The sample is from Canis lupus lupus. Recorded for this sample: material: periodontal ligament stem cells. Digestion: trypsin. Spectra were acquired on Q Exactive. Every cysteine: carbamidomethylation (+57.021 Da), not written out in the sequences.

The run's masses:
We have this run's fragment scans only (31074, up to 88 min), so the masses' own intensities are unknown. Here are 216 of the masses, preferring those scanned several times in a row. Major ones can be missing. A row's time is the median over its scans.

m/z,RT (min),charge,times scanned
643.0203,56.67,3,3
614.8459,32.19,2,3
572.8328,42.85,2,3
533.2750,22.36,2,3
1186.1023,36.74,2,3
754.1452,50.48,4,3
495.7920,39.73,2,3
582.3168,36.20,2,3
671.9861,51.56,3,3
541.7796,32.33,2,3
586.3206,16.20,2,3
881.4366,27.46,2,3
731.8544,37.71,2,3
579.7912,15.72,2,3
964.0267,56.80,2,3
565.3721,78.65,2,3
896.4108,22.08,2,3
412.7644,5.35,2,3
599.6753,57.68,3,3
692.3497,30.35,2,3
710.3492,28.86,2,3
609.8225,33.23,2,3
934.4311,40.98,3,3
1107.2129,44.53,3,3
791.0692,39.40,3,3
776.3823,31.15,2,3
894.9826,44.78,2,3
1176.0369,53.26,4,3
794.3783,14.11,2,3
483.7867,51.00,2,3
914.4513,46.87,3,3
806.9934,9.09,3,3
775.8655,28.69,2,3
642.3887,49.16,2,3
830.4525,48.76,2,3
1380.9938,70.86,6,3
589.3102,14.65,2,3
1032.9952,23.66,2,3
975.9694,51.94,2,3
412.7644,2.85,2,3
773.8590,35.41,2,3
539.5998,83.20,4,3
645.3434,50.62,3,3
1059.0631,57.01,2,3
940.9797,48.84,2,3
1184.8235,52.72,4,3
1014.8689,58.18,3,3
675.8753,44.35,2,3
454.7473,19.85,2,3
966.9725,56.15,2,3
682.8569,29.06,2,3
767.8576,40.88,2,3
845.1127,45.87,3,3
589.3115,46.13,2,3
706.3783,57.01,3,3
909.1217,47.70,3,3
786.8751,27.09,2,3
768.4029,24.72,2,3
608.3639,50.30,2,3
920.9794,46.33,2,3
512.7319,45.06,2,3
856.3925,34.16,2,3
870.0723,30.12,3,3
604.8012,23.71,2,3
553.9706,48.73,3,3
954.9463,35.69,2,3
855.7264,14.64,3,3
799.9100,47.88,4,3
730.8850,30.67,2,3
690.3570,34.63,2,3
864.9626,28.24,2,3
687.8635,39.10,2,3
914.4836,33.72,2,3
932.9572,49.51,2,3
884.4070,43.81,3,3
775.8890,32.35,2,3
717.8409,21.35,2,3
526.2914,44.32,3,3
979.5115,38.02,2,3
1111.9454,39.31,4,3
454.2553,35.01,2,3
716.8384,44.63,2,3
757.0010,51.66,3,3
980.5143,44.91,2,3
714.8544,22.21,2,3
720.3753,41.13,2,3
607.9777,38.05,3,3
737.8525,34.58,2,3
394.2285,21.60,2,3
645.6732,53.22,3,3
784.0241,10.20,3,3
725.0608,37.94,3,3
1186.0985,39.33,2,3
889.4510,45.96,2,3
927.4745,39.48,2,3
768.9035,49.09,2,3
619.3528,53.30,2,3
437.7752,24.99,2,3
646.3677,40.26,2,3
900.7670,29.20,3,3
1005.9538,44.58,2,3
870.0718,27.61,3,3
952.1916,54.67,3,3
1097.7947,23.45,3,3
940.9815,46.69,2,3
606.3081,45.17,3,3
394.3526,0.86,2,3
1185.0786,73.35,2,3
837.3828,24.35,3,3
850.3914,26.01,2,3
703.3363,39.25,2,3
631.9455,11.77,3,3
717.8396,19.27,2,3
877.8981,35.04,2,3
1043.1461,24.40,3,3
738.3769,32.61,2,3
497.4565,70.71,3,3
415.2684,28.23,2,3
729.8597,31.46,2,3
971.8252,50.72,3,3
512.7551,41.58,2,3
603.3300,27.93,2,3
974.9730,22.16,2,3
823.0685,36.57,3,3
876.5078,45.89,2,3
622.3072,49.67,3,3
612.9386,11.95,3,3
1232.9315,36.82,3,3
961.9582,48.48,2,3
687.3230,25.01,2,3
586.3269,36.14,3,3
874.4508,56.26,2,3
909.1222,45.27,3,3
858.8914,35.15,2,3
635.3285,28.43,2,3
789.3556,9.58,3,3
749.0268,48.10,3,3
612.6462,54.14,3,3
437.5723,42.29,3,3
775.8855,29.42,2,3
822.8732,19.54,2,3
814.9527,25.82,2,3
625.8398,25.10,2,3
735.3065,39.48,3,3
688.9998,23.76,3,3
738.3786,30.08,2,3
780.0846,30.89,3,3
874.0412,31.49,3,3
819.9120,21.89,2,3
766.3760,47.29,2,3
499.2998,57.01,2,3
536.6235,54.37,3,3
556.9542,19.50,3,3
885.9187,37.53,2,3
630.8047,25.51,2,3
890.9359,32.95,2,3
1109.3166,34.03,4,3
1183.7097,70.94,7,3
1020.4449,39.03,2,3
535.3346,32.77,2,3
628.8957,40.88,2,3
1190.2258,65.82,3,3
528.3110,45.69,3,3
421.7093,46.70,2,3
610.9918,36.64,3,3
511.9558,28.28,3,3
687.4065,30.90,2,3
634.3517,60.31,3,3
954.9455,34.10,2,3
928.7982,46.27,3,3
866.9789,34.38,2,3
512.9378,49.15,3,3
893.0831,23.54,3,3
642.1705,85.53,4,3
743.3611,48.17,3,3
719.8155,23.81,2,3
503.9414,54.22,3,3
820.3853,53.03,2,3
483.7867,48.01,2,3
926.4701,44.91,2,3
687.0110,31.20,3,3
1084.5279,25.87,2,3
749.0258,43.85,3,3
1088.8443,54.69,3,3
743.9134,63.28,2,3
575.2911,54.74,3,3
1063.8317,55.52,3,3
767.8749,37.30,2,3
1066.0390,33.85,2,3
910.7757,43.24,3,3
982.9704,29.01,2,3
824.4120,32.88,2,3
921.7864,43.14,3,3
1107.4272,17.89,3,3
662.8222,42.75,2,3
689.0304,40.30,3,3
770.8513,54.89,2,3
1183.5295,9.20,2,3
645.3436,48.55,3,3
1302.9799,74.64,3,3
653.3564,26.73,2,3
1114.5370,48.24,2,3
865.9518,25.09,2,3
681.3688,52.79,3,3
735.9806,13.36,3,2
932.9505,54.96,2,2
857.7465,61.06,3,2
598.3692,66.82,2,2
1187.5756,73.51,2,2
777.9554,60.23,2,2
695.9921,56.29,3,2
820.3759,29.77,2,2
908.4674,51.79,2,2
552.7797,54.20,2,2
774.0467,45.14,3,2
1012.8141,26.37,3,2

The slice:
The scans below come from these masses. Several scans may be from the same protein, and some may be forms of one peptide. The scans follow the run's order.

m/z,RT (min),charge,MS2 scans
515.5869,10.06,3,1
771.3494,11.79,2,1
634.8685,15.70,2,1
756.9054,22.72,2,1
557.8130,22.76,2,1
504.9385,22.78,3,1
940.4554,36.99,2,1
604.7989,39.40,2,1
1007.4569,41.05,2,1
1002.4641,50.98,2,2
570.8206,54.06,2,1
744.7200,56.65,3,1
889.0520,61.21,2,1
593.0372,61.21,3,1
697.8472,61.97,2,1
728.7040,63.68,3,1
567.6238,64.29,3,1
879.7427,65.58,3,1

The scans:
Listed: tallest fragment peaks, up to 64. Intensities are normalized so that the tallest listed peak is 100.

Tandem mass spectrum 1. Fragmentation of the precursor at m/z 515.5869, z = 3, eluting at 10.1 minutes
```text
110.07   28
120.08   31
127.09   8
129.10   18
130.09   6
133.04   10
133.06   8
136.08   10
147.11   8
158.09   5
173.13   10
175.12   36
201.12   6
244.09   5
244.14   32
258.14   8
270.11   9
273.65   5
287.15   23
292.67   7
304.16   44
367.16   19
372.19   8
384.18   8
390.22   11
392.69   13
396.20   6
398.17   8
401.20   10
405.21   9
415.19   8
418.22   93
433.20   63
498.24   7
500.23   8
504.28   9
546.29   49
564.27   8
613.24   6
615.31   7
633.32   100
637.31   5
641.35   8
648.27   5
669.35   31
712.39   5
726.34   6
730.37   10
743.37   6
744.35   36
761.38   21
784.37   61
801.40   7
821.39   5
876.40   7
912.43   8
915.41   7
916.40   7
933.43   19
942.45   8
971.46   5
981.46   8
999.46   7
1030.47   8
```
Best match: FRNPPGDQSLEER, near certain
Protein: Cell cycle control protein (TMEM30A, A0A8P0N5R8)
Peak identities:
175.12  y1
304.16  y2
433.20  y3
546.29  y4
273.65  y4^2
633.32  y5
761.38  y6
876.40  y7
933.43  y8
1030.47  y9
564.27  y10^2
418.22  b3
258.14  b4^2
669.35  b6
784.37  b7
392.69  b7^2
912.43  b8
999.46  b9
500.23  b9^2
158.09  y1-NH3
415.19  y3-H2O
615.31  y5-H2O
743.37  y6-H2O
744.35  y6-NH3
372.19  y6-H2O^2
915.41  y8-H2O
916.40  y8-NH3
287.15  b2-NH3
498.24  b4-NH3
384.18  b7-NH3^2
981.46  b9-H2O
390.22  a3
641.35  a6
971.46  a9
173.13  internal SL-CO
201.12  internal SL
244.09  internal DQ
270.11  internal PGD
367.16  internal PPGD
398.17  internal PGDQ
120.08  Imm-F

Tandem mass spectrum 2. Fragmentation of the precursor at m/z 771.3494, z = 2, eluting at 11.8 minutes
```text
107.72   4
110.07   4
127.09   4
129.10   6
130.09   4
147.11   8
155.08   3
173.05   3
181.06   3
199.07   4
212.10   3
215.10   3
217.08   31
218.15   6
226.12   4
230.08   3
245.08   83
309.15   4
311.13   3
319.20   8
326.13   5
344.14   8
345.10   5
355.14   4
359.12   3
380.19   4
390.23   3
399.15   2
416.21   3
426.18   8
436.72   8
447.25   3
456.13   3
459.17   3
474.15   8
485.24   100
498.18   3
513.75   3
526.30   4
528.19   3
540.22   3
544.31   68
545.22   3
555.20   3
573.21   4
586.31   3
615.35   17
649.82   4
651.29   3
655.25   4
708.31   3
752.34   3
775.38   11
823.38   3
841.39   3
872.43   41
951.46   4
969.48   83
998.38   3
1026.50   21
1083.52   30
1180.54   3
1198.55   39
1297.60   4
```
Best match: DEVDGGPPCAPGATAK, near certain
Protein: Cell cycle control protein (TMEM30A, A0A8P0N5R8)
Peak identities:
147.11  y1
218.15  y2
319.20  y3
390.23  y4
447.25  y5
544.31  y6
615.35  y7
775.38  y8
872.43  y9
436.72  y9^2
969.48  y10
485.24  y10^2
1026.50  y11
513.75  y11^2
1083.52  y12
1198.55  y13
245.08  b2
344.14  b3
459.17  b4
573.21  b6
998.38  b10
129.10  y1-H2O
130.09  y1-NH3
526.30  y6-H2O
951.46  y10-H2O
1180.54  y13-H2O
326.13  b3-H2O
498.18  b5-H2O
555.20  b6-H2O
217.08  a2
545.22  a6
127.09  internal GP-CO
155.08  internal GP
173.05  internal DG
212.10  internal GGP
215.10  internal VD
226.12  internal APG
230.08  internal DGG
309.15  internal GGPP
355.14  internal PPC
426.18  internal PPCA

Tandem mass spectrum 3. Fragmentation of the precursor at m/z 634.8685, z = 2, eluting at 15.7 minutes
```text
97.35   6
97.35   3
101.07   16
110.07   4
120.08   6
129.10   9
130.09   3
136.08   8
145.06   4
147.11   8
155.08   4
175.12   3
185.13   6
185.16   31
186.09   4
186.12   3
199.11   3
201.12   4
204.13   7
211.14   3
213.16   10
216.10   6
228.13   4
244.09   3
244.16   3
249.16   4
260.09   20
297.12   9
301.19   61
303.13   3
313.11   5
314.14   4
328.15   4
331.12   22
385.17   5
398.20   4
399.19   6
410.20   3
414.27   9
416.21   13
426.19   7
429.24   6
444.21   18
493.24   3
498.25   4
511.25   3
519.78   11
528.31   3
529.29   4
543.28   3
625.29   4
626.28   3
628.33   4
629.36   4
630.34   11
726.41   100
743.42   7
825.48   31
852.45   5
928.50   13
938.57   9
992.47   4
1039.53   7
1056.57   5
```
Best match: LVQGQLTDIPGK, very likely
Protein: Lysophospholipid acyltransferase 5 (LPCAT3, A0A8C0P0P7)
Peak identities:
147.11  y1
204.13  y2
301.19  y3
414.27  y4
529.29  y5
630.34  y6
743.42  y7
928.50  y9
1056.57  y10
213.16  b2
129.10  y1-H2O
130.09  y1-NH3
186.12  y2-H2O
1039.53  y10-NH3
519.78  y10-H2O^2
185.16  a2
155.08  internal PG
186.09  internal QG
211.14  internal IP
228.13  internal VQ
314.14  internal QGQ
101.07  Imm-Q
Likely also present: SGDALVPTVQGPK [z=2] - b2 145.06, y2 244.16, b3 260.09, b4 331.12, y4 429.24, b5 444.21, y5 528.31, b6 543.28, y6 629.36, y7 726.41, y8 825.48

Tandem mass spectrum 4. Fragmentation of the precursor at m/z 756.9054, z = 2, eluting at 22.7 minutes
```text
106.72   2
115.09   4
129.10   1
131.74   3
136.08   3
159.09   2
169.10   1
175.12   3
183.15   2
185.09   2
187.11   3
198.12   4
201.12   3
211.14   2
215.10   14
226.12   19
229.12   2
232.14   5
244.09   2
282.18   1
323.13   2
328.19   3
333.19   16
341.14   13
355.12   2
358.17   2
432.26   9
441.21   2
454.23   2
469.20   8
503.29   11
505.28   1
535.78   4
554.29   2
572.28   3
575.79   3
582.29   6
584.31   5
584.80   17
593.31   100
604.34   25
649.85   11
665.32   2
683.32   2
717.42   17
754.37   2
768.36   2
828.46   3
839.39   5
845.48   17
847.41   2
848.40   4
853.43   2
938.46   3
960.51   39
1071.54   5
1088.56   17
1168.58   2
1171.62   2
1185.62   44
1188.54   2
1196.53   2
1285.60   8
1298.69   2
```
Best match: VDLPQDQLTAVTGR, near certain
Protein: Malate dehydrogenase (LOC119881628, A0A8C0MPQ4)
Peak identities:
175.12  y1
232.14  y2
333.19  y3
432.26  y4
503.29  y5
604.34  y6
717.42  y7
845.48  y8
960.51  y9
1088.56  y10
1185.62  y11
593.31  y11^2
1298.69  y12
649.85  y12^2
215.10  b2
328.19  b3
828.46  y8-NH3
1071.54  y10-NH3
535.78  y10-H2O^2
1168.58  y11-NH3
584.31  y11-H2O^2
584.80  y11-NH3^2
187.11  a2
183.15  internal LP-CO
198.12  internal PQ-CO
201.12  internal VT
211.14  internal LP
226.12  internal PQ
229.12  internal DL
244.09  internal QD
341.14  internal PQD
454.23  internal DLPQ
469.20  internal PQDQ
582.29  internal PQDQL

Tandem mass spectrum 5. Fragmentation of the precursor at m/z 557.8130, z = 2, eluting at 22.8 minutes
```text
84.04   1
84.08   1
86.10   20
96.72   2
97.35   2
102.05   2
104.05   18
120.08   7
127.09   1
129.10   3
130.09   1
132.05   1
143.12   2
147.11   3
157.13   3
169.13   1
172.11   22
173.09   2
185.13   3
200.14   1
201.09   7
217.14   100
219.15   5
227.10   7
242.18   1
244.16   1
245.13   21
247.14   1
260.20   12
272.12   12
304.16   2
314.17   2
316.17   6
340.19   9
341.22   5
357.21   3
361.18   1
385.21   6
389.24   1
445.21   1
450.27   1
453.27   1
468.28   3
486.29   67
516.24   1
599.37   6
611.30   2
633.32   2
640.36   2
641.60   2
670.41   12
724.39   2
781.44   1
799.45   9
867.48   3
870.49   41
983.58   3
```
Best match: MIAEAIPELK, near certain
Protein: Malate dehydrogenase (LOC119881628, A0A8C0MPQ4)
Peak identities:
147.11  y1
260.20  y2
389.24  y3
486.29  y4
599.37  y5
670.41  y6
799.45  y7
870.49  y8
983.58  y9
245.13  b2
316.17  b3
445.21  b4
516.24  b5
129.10  y1-H2O
130.09  y1-NH3
242.18  y2-H2O
468.28  y4-H2O
781.44  y7-H2O
217.14  a2
157.13  internal IA-CO
173.09  internal AE-CO
185.13  internal IA
201.09  internal AE
227.10  internal PE
272.12  internal AEA
314.17  internal IAE
340.19  internal IPE
385.21  internal IAEA
453.27  internal IPEL
84.04  Imm-E-H2O
84.08  Imm-K-NH3
86.10  Imm-L/I
102.05  Imm-E
104.05  Imm-M

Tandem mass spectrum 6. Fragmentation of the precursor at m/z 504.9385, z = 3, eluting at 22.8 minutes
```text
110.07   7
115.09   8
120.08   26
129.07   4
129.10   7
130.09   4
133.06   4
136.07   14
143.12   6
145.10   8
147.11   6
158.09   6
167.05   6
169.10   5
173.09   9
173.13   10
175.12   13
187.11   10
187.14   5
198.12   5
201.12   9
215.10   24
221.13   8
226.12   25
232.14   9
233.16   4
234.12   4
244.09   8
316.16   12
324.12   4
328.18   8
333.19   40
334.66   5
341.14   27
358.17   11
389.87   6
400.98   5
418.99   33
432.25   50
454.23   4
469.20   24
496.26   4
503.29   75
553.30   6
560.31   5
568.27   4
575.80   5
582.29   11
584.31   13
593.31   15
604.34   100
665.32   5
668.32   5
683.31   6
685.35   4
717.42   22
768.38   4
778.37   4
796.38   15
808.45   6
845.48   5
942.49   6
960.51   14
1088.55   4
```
The same neutral mass as scan 4, in a different charge state and at about the same time. The peaks in common include that scan's y4, y5, y6, y7, y8, y9, y10 and y11^2.
Best match: VDLPQDQLTAVTGR, near certain
Protein: Malate dehydrogenase (LOC119881628, A0A8C0MPQ4)
Peak identities:
175.12  y1
232.14  y2
333.19  y3
432.25  y4
503.29  y5
604.34  y6
717.42  y7
845.48  y8
960.51  y9
1088.55  y10
593.31  y11^2
215.10  b2
328.18  b3
553.30  b5
668.32  b6
796.38  b7
158.09  y1-NH3
316.16  y3-NH3
942.49  y9-H2O
584.31  y11-H2O^2
778.37  b7-H2O
187.11  a2
768.38  a7
145.10  internal TA-CO
173.09  internal TA
173.13  internal VT-CO
198.12  internal PQ-CO
201.12  internal VT
226.12  internal PQ
244.09  internal QD
341.14  internal PQD
454.23  internal DLPQ
469.20  internal PQDQ
582.29  internal PQDQL

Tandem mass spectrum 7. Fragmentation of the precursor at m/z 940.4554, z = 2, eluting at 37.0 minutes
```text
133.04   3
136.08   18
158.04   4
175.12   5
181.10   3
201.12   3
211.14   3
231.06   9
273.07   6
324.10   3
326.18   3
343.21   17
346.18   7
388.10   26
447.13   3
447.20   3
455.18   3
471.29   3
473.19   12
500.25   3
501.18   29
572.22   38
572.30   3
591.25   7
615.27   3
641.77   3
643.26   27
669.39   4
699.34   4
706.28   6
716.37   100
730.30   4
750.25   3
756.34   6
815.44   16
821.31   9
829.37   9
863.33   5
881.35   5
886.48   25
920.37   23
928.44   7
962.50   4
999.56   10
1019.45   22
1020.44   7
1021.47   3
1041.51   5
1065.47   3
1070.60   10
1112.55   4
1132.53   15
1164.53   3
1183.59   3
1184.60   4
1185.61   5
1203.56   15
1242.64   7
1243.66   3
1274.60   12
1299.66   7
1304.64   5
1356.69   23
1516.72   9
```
Best match: LSYCGGGDALAVPFEPAR, near certain
Protein: Uncharacterized protein (C13H8orf82, A0A8C0TE47)
Peak identities:
175.12  y1
343.21  y3
716.37  y6
815.44  y7
886.48  y8
999.56  y9
1070.60  y10
1185.61  y11
1242.64  y12
1299.66  y13
1356.69  y14
1516.72  y15
201.12  b2
881.35  b9
1065.47  b11
1164.53  b12
326.18  y3-NH3
699.34  y6-NH3
346.18  b3-H2O
863.33  b9-H2O
324.10  internal YC
133.04  Imm-C(cam)
136.08  Imm-Y

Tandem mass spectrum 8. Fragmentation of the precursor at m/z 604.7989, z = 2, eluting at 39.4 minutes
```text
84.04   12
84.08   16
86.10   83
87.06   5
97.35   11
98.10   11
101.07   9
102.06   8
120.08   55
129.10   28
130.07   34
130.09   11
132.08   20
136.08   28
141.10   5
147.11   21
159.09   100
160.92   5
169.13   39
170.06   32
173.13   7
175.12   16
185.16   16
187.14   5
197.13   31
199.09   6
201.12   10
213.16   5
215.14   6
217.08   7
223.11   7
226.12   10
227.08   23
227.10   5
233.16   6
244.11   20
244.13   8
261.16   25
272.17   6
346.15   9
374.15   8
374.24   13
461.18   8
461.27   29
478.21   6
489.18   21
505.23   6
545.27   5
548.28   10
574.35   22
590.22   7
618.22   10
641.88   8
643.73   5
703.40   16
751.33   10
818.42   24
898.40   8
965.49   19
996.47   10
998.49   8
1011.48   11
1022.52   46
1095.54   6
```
Best match: WGFDELSLNK, near certain
Protein: Lysophospholipid acyltransferase 5 (LPCAT3, A0A8C0P0P7)
Peak identities:
147.11  y1
261.16  y2
374.24  y3
461.27  y4
574.35  y5
703.40  y6
818.42  y7
965.49  y8
1022.52  y9
244.11  b2
129.10  y1-H2O
130.09  y1-NH3
244.13  y2-NH3
173.13  internal LS-CO
201.12  internal LS
505.23  internal FDEL
84.04  Imm-E-H2O
84.08  Imm-K-NH3
86.10  Imm-L/I
87.06  Imm-N
102.06  Imm-E
120.08  Imm-F
159.09  Imm-W

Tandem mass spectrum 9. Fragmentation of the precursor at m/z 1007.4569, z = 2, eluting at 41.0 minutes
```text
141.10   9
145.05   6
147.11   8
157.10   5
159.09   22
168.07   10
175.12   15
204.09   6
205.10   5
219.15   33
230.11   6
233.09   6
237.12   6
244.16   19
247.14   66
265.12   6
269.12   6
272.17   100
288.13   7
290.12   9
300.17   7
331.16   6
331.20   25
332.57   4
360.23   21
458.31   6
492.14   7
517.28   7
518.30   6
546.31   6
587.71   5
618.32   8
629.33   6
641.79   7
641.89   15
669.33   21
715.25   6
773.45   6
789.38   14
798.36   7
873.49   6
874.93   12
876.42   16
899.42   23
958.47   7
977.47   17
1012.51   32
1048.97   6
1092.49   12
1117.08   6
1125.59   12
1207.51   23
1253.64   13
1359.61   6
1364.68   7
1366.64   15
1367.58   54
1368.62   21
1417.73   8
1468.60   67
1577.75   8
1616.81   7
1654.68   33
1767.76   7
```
Best match: VFIWTCDDTSGNTWSPK, near certain
Protein: Protein SEC13 homolog (SEC13, A0A8C0M9X9)
Peak identities:
147.11  y1
244.16  y2
331.20  y3
517.28  y4
618.32  y5
789.38  y7
876.42  y8
977.47  y9
1092.49  y10
1207.51  y11
1468.60  y13
1654.68  y14
1767.76  y15
247.14  b2
360.23  b3
546.31  b4
219.15  a2
288.13  internal WT
300.17  internal IW
492.14  internal TCDD
159.09  Imm-W

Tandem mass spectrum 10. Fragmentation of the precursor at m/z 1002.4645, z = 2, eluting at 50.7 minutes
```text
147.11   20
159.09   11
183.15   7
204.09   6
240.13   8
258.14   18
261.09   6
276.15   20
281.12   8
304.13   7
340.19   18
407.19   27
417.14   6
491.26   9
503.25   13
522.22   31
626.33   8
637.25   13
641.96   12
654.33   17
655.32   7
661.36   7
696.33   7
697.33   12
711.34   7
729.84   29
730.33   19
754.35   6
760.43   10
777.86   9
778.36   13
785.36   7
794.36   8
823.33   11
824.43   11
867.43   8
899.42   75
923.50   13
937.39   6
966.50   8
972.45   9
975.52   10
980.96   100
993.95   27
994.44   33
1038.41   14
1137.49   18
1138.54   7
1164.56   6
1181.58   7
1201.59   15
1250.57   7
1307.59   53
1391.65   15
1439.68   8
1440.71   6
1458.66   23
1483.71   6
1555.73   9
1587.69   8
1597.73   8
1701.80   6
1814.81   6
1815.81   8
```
Best match: no reliable match

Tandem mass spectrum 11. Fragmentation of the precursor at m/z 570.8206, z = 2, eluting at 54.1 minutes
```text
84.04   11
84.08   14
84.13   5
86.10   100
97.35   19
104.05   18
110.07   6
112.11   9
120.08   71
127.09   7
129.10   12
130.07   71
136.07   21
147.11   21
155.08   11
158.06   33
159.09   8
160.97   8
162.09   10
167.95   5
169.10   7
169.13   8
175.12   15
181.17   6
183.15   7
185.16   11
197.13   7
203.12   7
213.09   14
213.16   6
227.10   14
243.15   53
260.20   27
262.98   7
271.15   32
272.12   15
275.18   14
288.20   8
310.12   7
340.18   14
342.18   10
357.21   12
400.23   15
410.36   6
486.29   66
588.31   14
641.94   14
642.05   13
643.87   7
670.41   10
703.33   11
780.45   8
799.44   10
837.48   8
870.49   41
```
Relative to scan 5, the neutral mass is about 26.02 Da heavier. Shared peaks include scan 5's y1, y2, y4, y6, y7 and y8. Shifted by that mass: scan 5's b2 to 271.15, b3 to 342.18.
Best match: [Delta:H(2)C(2)]-MIAEAIPELK, very likely
Protein: Malate dehydrogenase (LOC119881628, A0A8C0MPQ4)
Peak identities:
147.11  y1
260.20  y2
486.29  y4
670.41  y6
799.44  y7
400.23  y7^2
870.49  y8
158.06  b1
271.15  b2
342.18  b3
129.10  y1-H2O
130.07  a1
243.15  a2
227.10  internal PE
272.12  internal AEA
340.18  internal IPE
84.04  Imm-E-H2O
84.08  Imm-K-NH3
86.10  Imm-L/I
104.05  Imm-M

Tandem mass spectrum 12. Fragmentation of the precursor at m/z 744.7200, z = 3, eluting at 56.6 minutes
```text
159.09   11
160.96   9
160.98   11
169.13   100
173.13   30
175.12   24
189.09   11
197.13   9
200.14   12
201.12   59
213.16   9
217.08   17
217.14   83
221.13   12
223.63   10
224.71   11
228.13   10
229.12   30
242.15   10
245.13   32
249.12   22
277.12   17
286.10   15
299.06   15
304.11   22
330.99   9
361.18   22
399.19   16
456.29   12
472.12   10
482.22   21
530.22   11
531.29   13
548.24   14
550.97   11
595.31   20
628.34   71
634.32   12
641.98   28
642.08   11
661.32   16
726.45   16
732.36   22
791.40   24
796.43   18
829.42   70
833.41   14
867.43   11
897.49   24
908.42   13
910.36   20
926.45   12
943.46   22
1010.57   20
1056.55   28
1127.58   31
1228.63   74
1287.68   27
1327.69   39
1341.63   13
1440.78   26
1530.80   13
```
Best match: LMSESLMLVTALNPHIGYDK, near certain
Protein: Fumarate hydratase, mitochondrial (A0A8C0Q033)
Peak identities:
482.22  y4
595.31  y5
732.36  y6
829.42  y7
943.46  y8
1056.55  y9
1127.58  y10
1228.63  y11
1327.69  y12
1440.78  y13
245.13  b2
548.24  b5
661.32  b6
530.22  b5-H2O
217.14  a2
286.10  internal SES-H2O
304.11  internal SES

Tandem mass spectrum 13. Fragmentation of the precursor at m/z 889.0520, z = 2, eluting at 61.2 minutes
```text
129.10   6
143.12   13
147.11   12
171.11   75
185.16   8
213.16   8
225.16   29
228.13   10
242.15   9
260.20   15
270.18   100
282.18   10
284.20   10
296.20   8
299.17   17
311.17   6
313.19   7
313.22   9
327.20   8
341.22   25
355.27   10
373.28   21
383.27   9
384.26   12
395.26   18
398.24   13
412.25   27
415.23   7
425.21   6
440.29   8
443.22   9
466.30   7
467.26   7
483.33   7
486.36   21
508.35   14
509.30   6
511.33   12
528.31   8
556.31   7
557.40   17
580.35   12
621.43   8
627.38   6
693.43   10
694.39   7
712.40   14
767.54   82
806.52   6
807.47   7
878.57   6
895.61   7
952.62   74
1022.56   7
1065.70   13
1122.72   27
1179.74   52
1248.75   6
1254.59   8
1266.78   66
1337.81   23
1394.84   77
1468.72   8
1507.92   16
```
Best match: VAVLGASGGIGQPLALLLK, near certain
Protein: Malate dehydrogenase (LOC119881628, A0A8C0MPQ4)
Peak identities:
147.11  y1
260.20  y2
373.28  y3
486.36  y4
557.40  y5
767.54  y7
952.62  y9
1065.70  y10
1122.72  y11
1179.74  y12
1266.78  y13
1337.81  y14
1394.84  y15
1507.92  y16
171.11  b2
270.18  b3
383.27  b4
440.29  b5
511.33  b6
712.40  b9
129.10  y1-H2O
355.27  y3-H2O
878.57  y8-NH3
580.35  b7-H2O
694.39  b9-H2O
807.47  b10-H2O
143.12  a2
483.33  a6
185.16  internal VL-CO
213.16  internal VL
228.13  internal GGI
242.15  internal LGA
282.18  internal PLA
284.20  internal AVL
299.17  internal IGQ
341.22  internal AVLG
395.26  internal PLAL
508.35  internal PLALL
621.43  internal PLALLL

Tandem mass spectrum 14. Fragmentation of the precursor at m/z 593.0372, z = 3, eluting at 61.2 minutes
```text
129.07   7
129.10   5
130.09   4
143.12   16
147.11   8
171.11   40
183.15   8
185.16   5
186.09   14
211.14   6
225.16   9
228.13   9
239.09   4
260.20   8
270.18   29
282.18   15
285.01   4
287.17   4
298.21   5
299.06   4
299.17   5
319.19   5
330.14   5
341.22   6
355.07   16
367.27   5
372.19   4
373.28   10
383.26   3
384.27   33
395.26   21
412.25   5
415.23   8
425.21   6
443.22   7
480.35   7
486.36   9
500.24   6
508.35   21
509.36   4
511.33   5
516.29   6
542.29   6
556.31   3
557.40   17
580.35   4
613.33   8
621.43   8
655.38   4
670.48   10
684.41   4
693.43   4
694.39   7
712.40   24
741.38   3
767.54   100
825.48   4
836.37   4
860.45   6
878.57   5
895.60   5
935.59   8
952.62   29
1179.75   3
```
The same neutral mass as scan 13, in a different charge state and at about the same time. The peaks in common include that scan's y1, y2, y3, y4, y5, y7, y9 and y12.
Best match: VAVLGASGGIGQPLALLLK, near certain
Protein: Malate dehydrogenase (LOC119881628, A0A8C0MPQ4)
Peak identities:
147.11  y1
260.20  y2
373.28  y3
486.36  y4
557.40  y5
670.48  y6
767.54  y7
384.27  y7^2
895.60  y8
952.62  y9
1179.75  y12
171.11  b2
270.18  b3
383.26  b4
511.33  b6
655.38  b8
712.40  b9
825.48  b10
129.10  y1-H2O
130.09  y1-NH3
878.57  y8-NH3
935.59  y9-NH3
580.35  b7-H2O
694.39  b9-H2O
143.12  a2
684.41  a9
129.07  internal GA
183.15  internal PL-CO
186.09  internal GQ
211.14  internal PL
228.13  internal GGI
282.18  internal PLA
298.21  internal LAL
299.17  internal IGQ
341.22  internal AVLG
395.26  internal PLAL
508.35  internal PLALL
621.43  internal PLALLL

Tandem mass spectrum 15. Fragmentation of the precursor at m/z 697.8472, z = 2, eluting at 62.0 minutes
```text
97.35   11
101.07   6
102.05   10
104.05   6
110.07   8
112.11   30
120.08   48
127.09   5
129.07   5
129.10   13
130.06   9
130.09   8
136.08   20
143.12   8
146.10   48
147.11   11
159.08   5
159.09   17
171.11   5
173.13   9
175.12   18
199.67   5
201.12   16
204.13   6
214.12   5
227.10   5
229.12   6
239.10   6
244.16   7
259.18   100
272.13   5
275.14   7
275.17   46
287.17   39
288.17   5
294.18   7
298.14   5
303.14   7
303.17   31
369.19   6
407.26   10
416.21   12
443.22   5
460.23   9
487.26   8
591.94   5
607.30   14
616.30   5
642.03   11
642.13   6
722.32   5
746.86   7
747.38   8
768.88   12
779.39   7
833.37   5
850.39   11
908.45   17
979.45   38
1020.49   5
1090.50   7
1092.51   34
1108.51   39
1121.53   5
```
Best match: [Delta:H(2)C(2)]-LFEAEEQDLFK, likely
Protein: EH domain containing 1 (EHD1, A0A8P0TV27), if the peptide is right
Peak identities:
147.11  y1
294.18  y2
407.26  y3
779.39  y6
979.45  y8
1108.51  y9
287.17  b2
416.21  b3
487.26  b4
616.30  b5
129.10  y1-H2O
130.09  y1-NH3
1090.50  y9-H2O
112.11  a1
259.18  a2
201.12  internal DL-CO
229.12  internal DL
101.07  Imm-Q
102.05  Imm-E
120.08  Imm-F

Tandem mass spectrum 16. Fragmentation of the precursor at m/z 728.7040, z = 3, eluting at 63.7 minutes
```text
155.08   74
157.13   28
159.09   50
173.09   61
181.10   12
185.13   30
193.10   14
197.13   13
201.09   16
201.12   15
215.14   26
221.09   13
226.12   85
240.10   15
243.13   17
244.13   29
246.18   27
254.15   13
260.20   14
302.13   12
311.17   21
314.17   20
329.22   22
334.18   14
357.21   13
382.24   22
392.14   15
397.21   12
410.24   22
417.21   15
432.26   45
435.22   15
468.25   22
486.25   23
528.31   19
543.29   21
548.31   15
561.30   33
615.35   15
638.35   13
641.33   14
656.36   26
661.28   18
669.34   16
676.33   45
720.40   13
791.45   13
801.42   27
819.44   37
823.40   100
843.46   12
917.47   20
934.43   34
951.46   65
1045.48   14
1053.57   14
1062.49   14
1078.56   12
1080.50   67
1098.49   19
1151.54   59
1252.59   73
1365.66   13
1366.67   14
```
Best match: ATAIELGYLTAEQFDEWVK, near certain
Protein: Fumarate hydratase, mitochondrial (A0A8C0Q033)
Peak identities:
246.18  y2
432.26  y3
561.30  y4
676.33  y5
823.40  y6
951.46  y7
1080.50  y8
1151.54  y9
1252.59  y10
1365.66  y11
173.09  b2
244.13  b3
357.21  b4
486.25  b5
656.36  b7
934.43  y7-NH3
1062.49  y8-H2O
155.08  b2-H2O
226.12  b3-H2O
468.25  b5-H2O
638.35  b7-H2O
801.42  b8-H2O
329.22  a4
157.13  internal AI-CO
185.13  internal AI
193.10  internal GY-CO
197.13  internal LT-H2O
201.09  internal AE
215.14  internal LT
221.09  internal GY
243.13  internal IE
302.13  internal TAE
314.17  internal AIE
334.18  internal LGY
392.14  internal FDE
435.22  internal GYLT
159.09  Imm-W
1366.67  y11 isotope

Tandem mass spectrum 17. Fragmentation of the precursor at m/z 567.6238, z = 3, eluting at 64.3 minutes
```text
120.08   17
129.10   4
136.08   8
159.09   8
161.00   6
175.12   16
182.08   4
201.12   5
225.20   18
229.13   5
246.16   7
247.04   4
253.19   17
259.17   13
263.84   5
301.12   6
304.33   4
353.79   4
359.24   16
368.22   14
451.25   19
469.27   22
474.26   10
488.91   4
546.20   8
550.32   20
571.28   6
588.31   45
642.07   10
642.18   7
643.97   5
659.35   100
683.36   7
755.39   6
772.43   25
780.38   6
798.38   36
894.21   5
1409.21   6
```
Best match: [Delta:H(2)C(2)]-LLDTVDDMLANDIAR, very likely
Protein: EH domain containing 1 (EHD1, A0A8P0TV27)
Peak identities:
175.12  y1
246.16  y2
359.24  y3
474.26  y4
588.31  y5
659.35  y6
772.43  y7
253.19  b2
368.22  b3
469.27  b4
683.36  b6
798.38  b7
229.13  y2-NH3
571.28  y5-NH3
451.25  b4-H2O
550.32  b5-H2O
780.38  b7-H2O
225.20  a2
201.12  internal TV
301.12  internal AND

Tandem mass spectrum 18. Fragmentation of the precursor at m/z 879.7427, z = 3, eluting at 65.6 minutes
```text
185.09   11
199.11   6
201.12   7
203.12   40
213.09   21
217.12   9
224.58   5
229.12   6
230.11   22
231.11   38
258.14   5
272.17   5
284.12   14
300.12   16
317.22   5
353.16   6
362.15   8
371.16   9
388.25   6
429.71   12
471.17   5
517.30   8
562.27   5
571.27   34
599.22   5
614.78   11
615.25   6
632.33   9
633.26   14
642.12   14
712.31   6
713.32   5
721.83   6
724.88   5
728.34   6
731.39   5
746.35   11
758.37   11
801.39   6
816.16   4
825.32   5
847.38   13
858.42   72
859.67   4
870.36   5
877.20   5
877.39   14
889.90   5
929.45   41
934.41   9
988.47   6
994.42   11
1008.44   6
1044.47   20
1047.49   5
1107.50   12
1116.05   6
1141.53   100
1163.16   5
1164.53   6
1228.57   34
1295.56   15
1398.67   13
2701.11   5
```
Best match: not identified

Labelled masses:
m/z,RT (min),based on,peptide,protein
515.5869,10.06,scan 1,FRNPPGDQSLEER,TMEM30A
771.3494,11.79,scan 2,DEVDGGPPCAPGATAK,TMEM30A
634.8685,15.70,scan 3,LVQGQLTDIPGK,LPCAT3
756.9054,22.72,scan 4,VDLPQDQLTAVTGR,Malate dehydrogenase (A0A8C0MPQ4)
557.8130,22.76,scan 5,MIAEAIPELK,Malate dehydrogenase (A0A8C0MPQ4)
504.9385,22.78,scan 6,VDLPQDQLTAVTGR,Malate dehydrogenase (A0A8C0MPQ4)
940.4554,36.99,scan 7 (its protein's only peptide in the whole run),LSYCGGGDALAVPFEPAR,C13H8orf82 (rests on one peptide)
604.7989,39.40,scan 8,WGFDELSLNK,LPCAT3
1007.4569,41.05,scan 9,VFIWTCDDTSGNTWSPK,SEC13
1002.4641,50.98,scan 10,unknown,-
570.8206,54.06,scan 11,[Delta:H(2)C(2)]-MIAEAIPELK,Malate dehydrogenase (A0A8C0MPQ4)
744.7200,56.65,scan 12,LMSESLMLVTALNPHIGYDK,"Fumarate hydratase, mitochondrial (A0A8C0Q033)"
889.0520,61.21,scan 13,VAVLGASGGIGQPLALLLK,Malate dehydrogenase (A0A8C0MPQ4)
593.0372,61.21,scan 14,VAVLGASGGIGQPLALLLK,Malate dehydrogenase (A0A8C0MPQ4)
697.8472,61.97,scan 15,[Delta:H(2)C(2)]-LFEAEEQDLFK (uncertain),"EHD1, if the peptide is right"
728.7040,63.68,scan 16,ATAIELGYLTAEQFDEWVK,"Fumarate hydratase, mitochondrial (A0A8C0Q033)"
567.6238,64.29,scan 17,[Delta:H(2)C(2)]-LLDTVDDMLANDIAR,EHD1
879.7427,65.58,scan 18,unknown,-

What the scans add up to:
- Scans 1 and 2: 2 peptides of Cell cycle control protein (TMEM30A, A0A8P0N5R8). These scans cover residues 9-24 and 219-231 of its 366 residues.
- Scans 3 and 8: 2 peptides of Lysophospholipid acyltransferase 5 (LPCAT3, A0A8C0P0P7). These scans cover residues 159-168 and 349-360 of its 625 residues.
- Scans 4, 5, 6, 11, 13 and 14: 3 peptides of Malate dehydrogenase (LOC119881628, A0A8C0MPQ4). These scans cover residues 47-65, 236-249 and 335-344 of its 358 residues.
- Scans 12 and 16: 2 peptides of Fumarate hydratase, mitochondrial (A0A8C0Q033). These scans cover residues 446-465 and 482-500 of its 517 residues.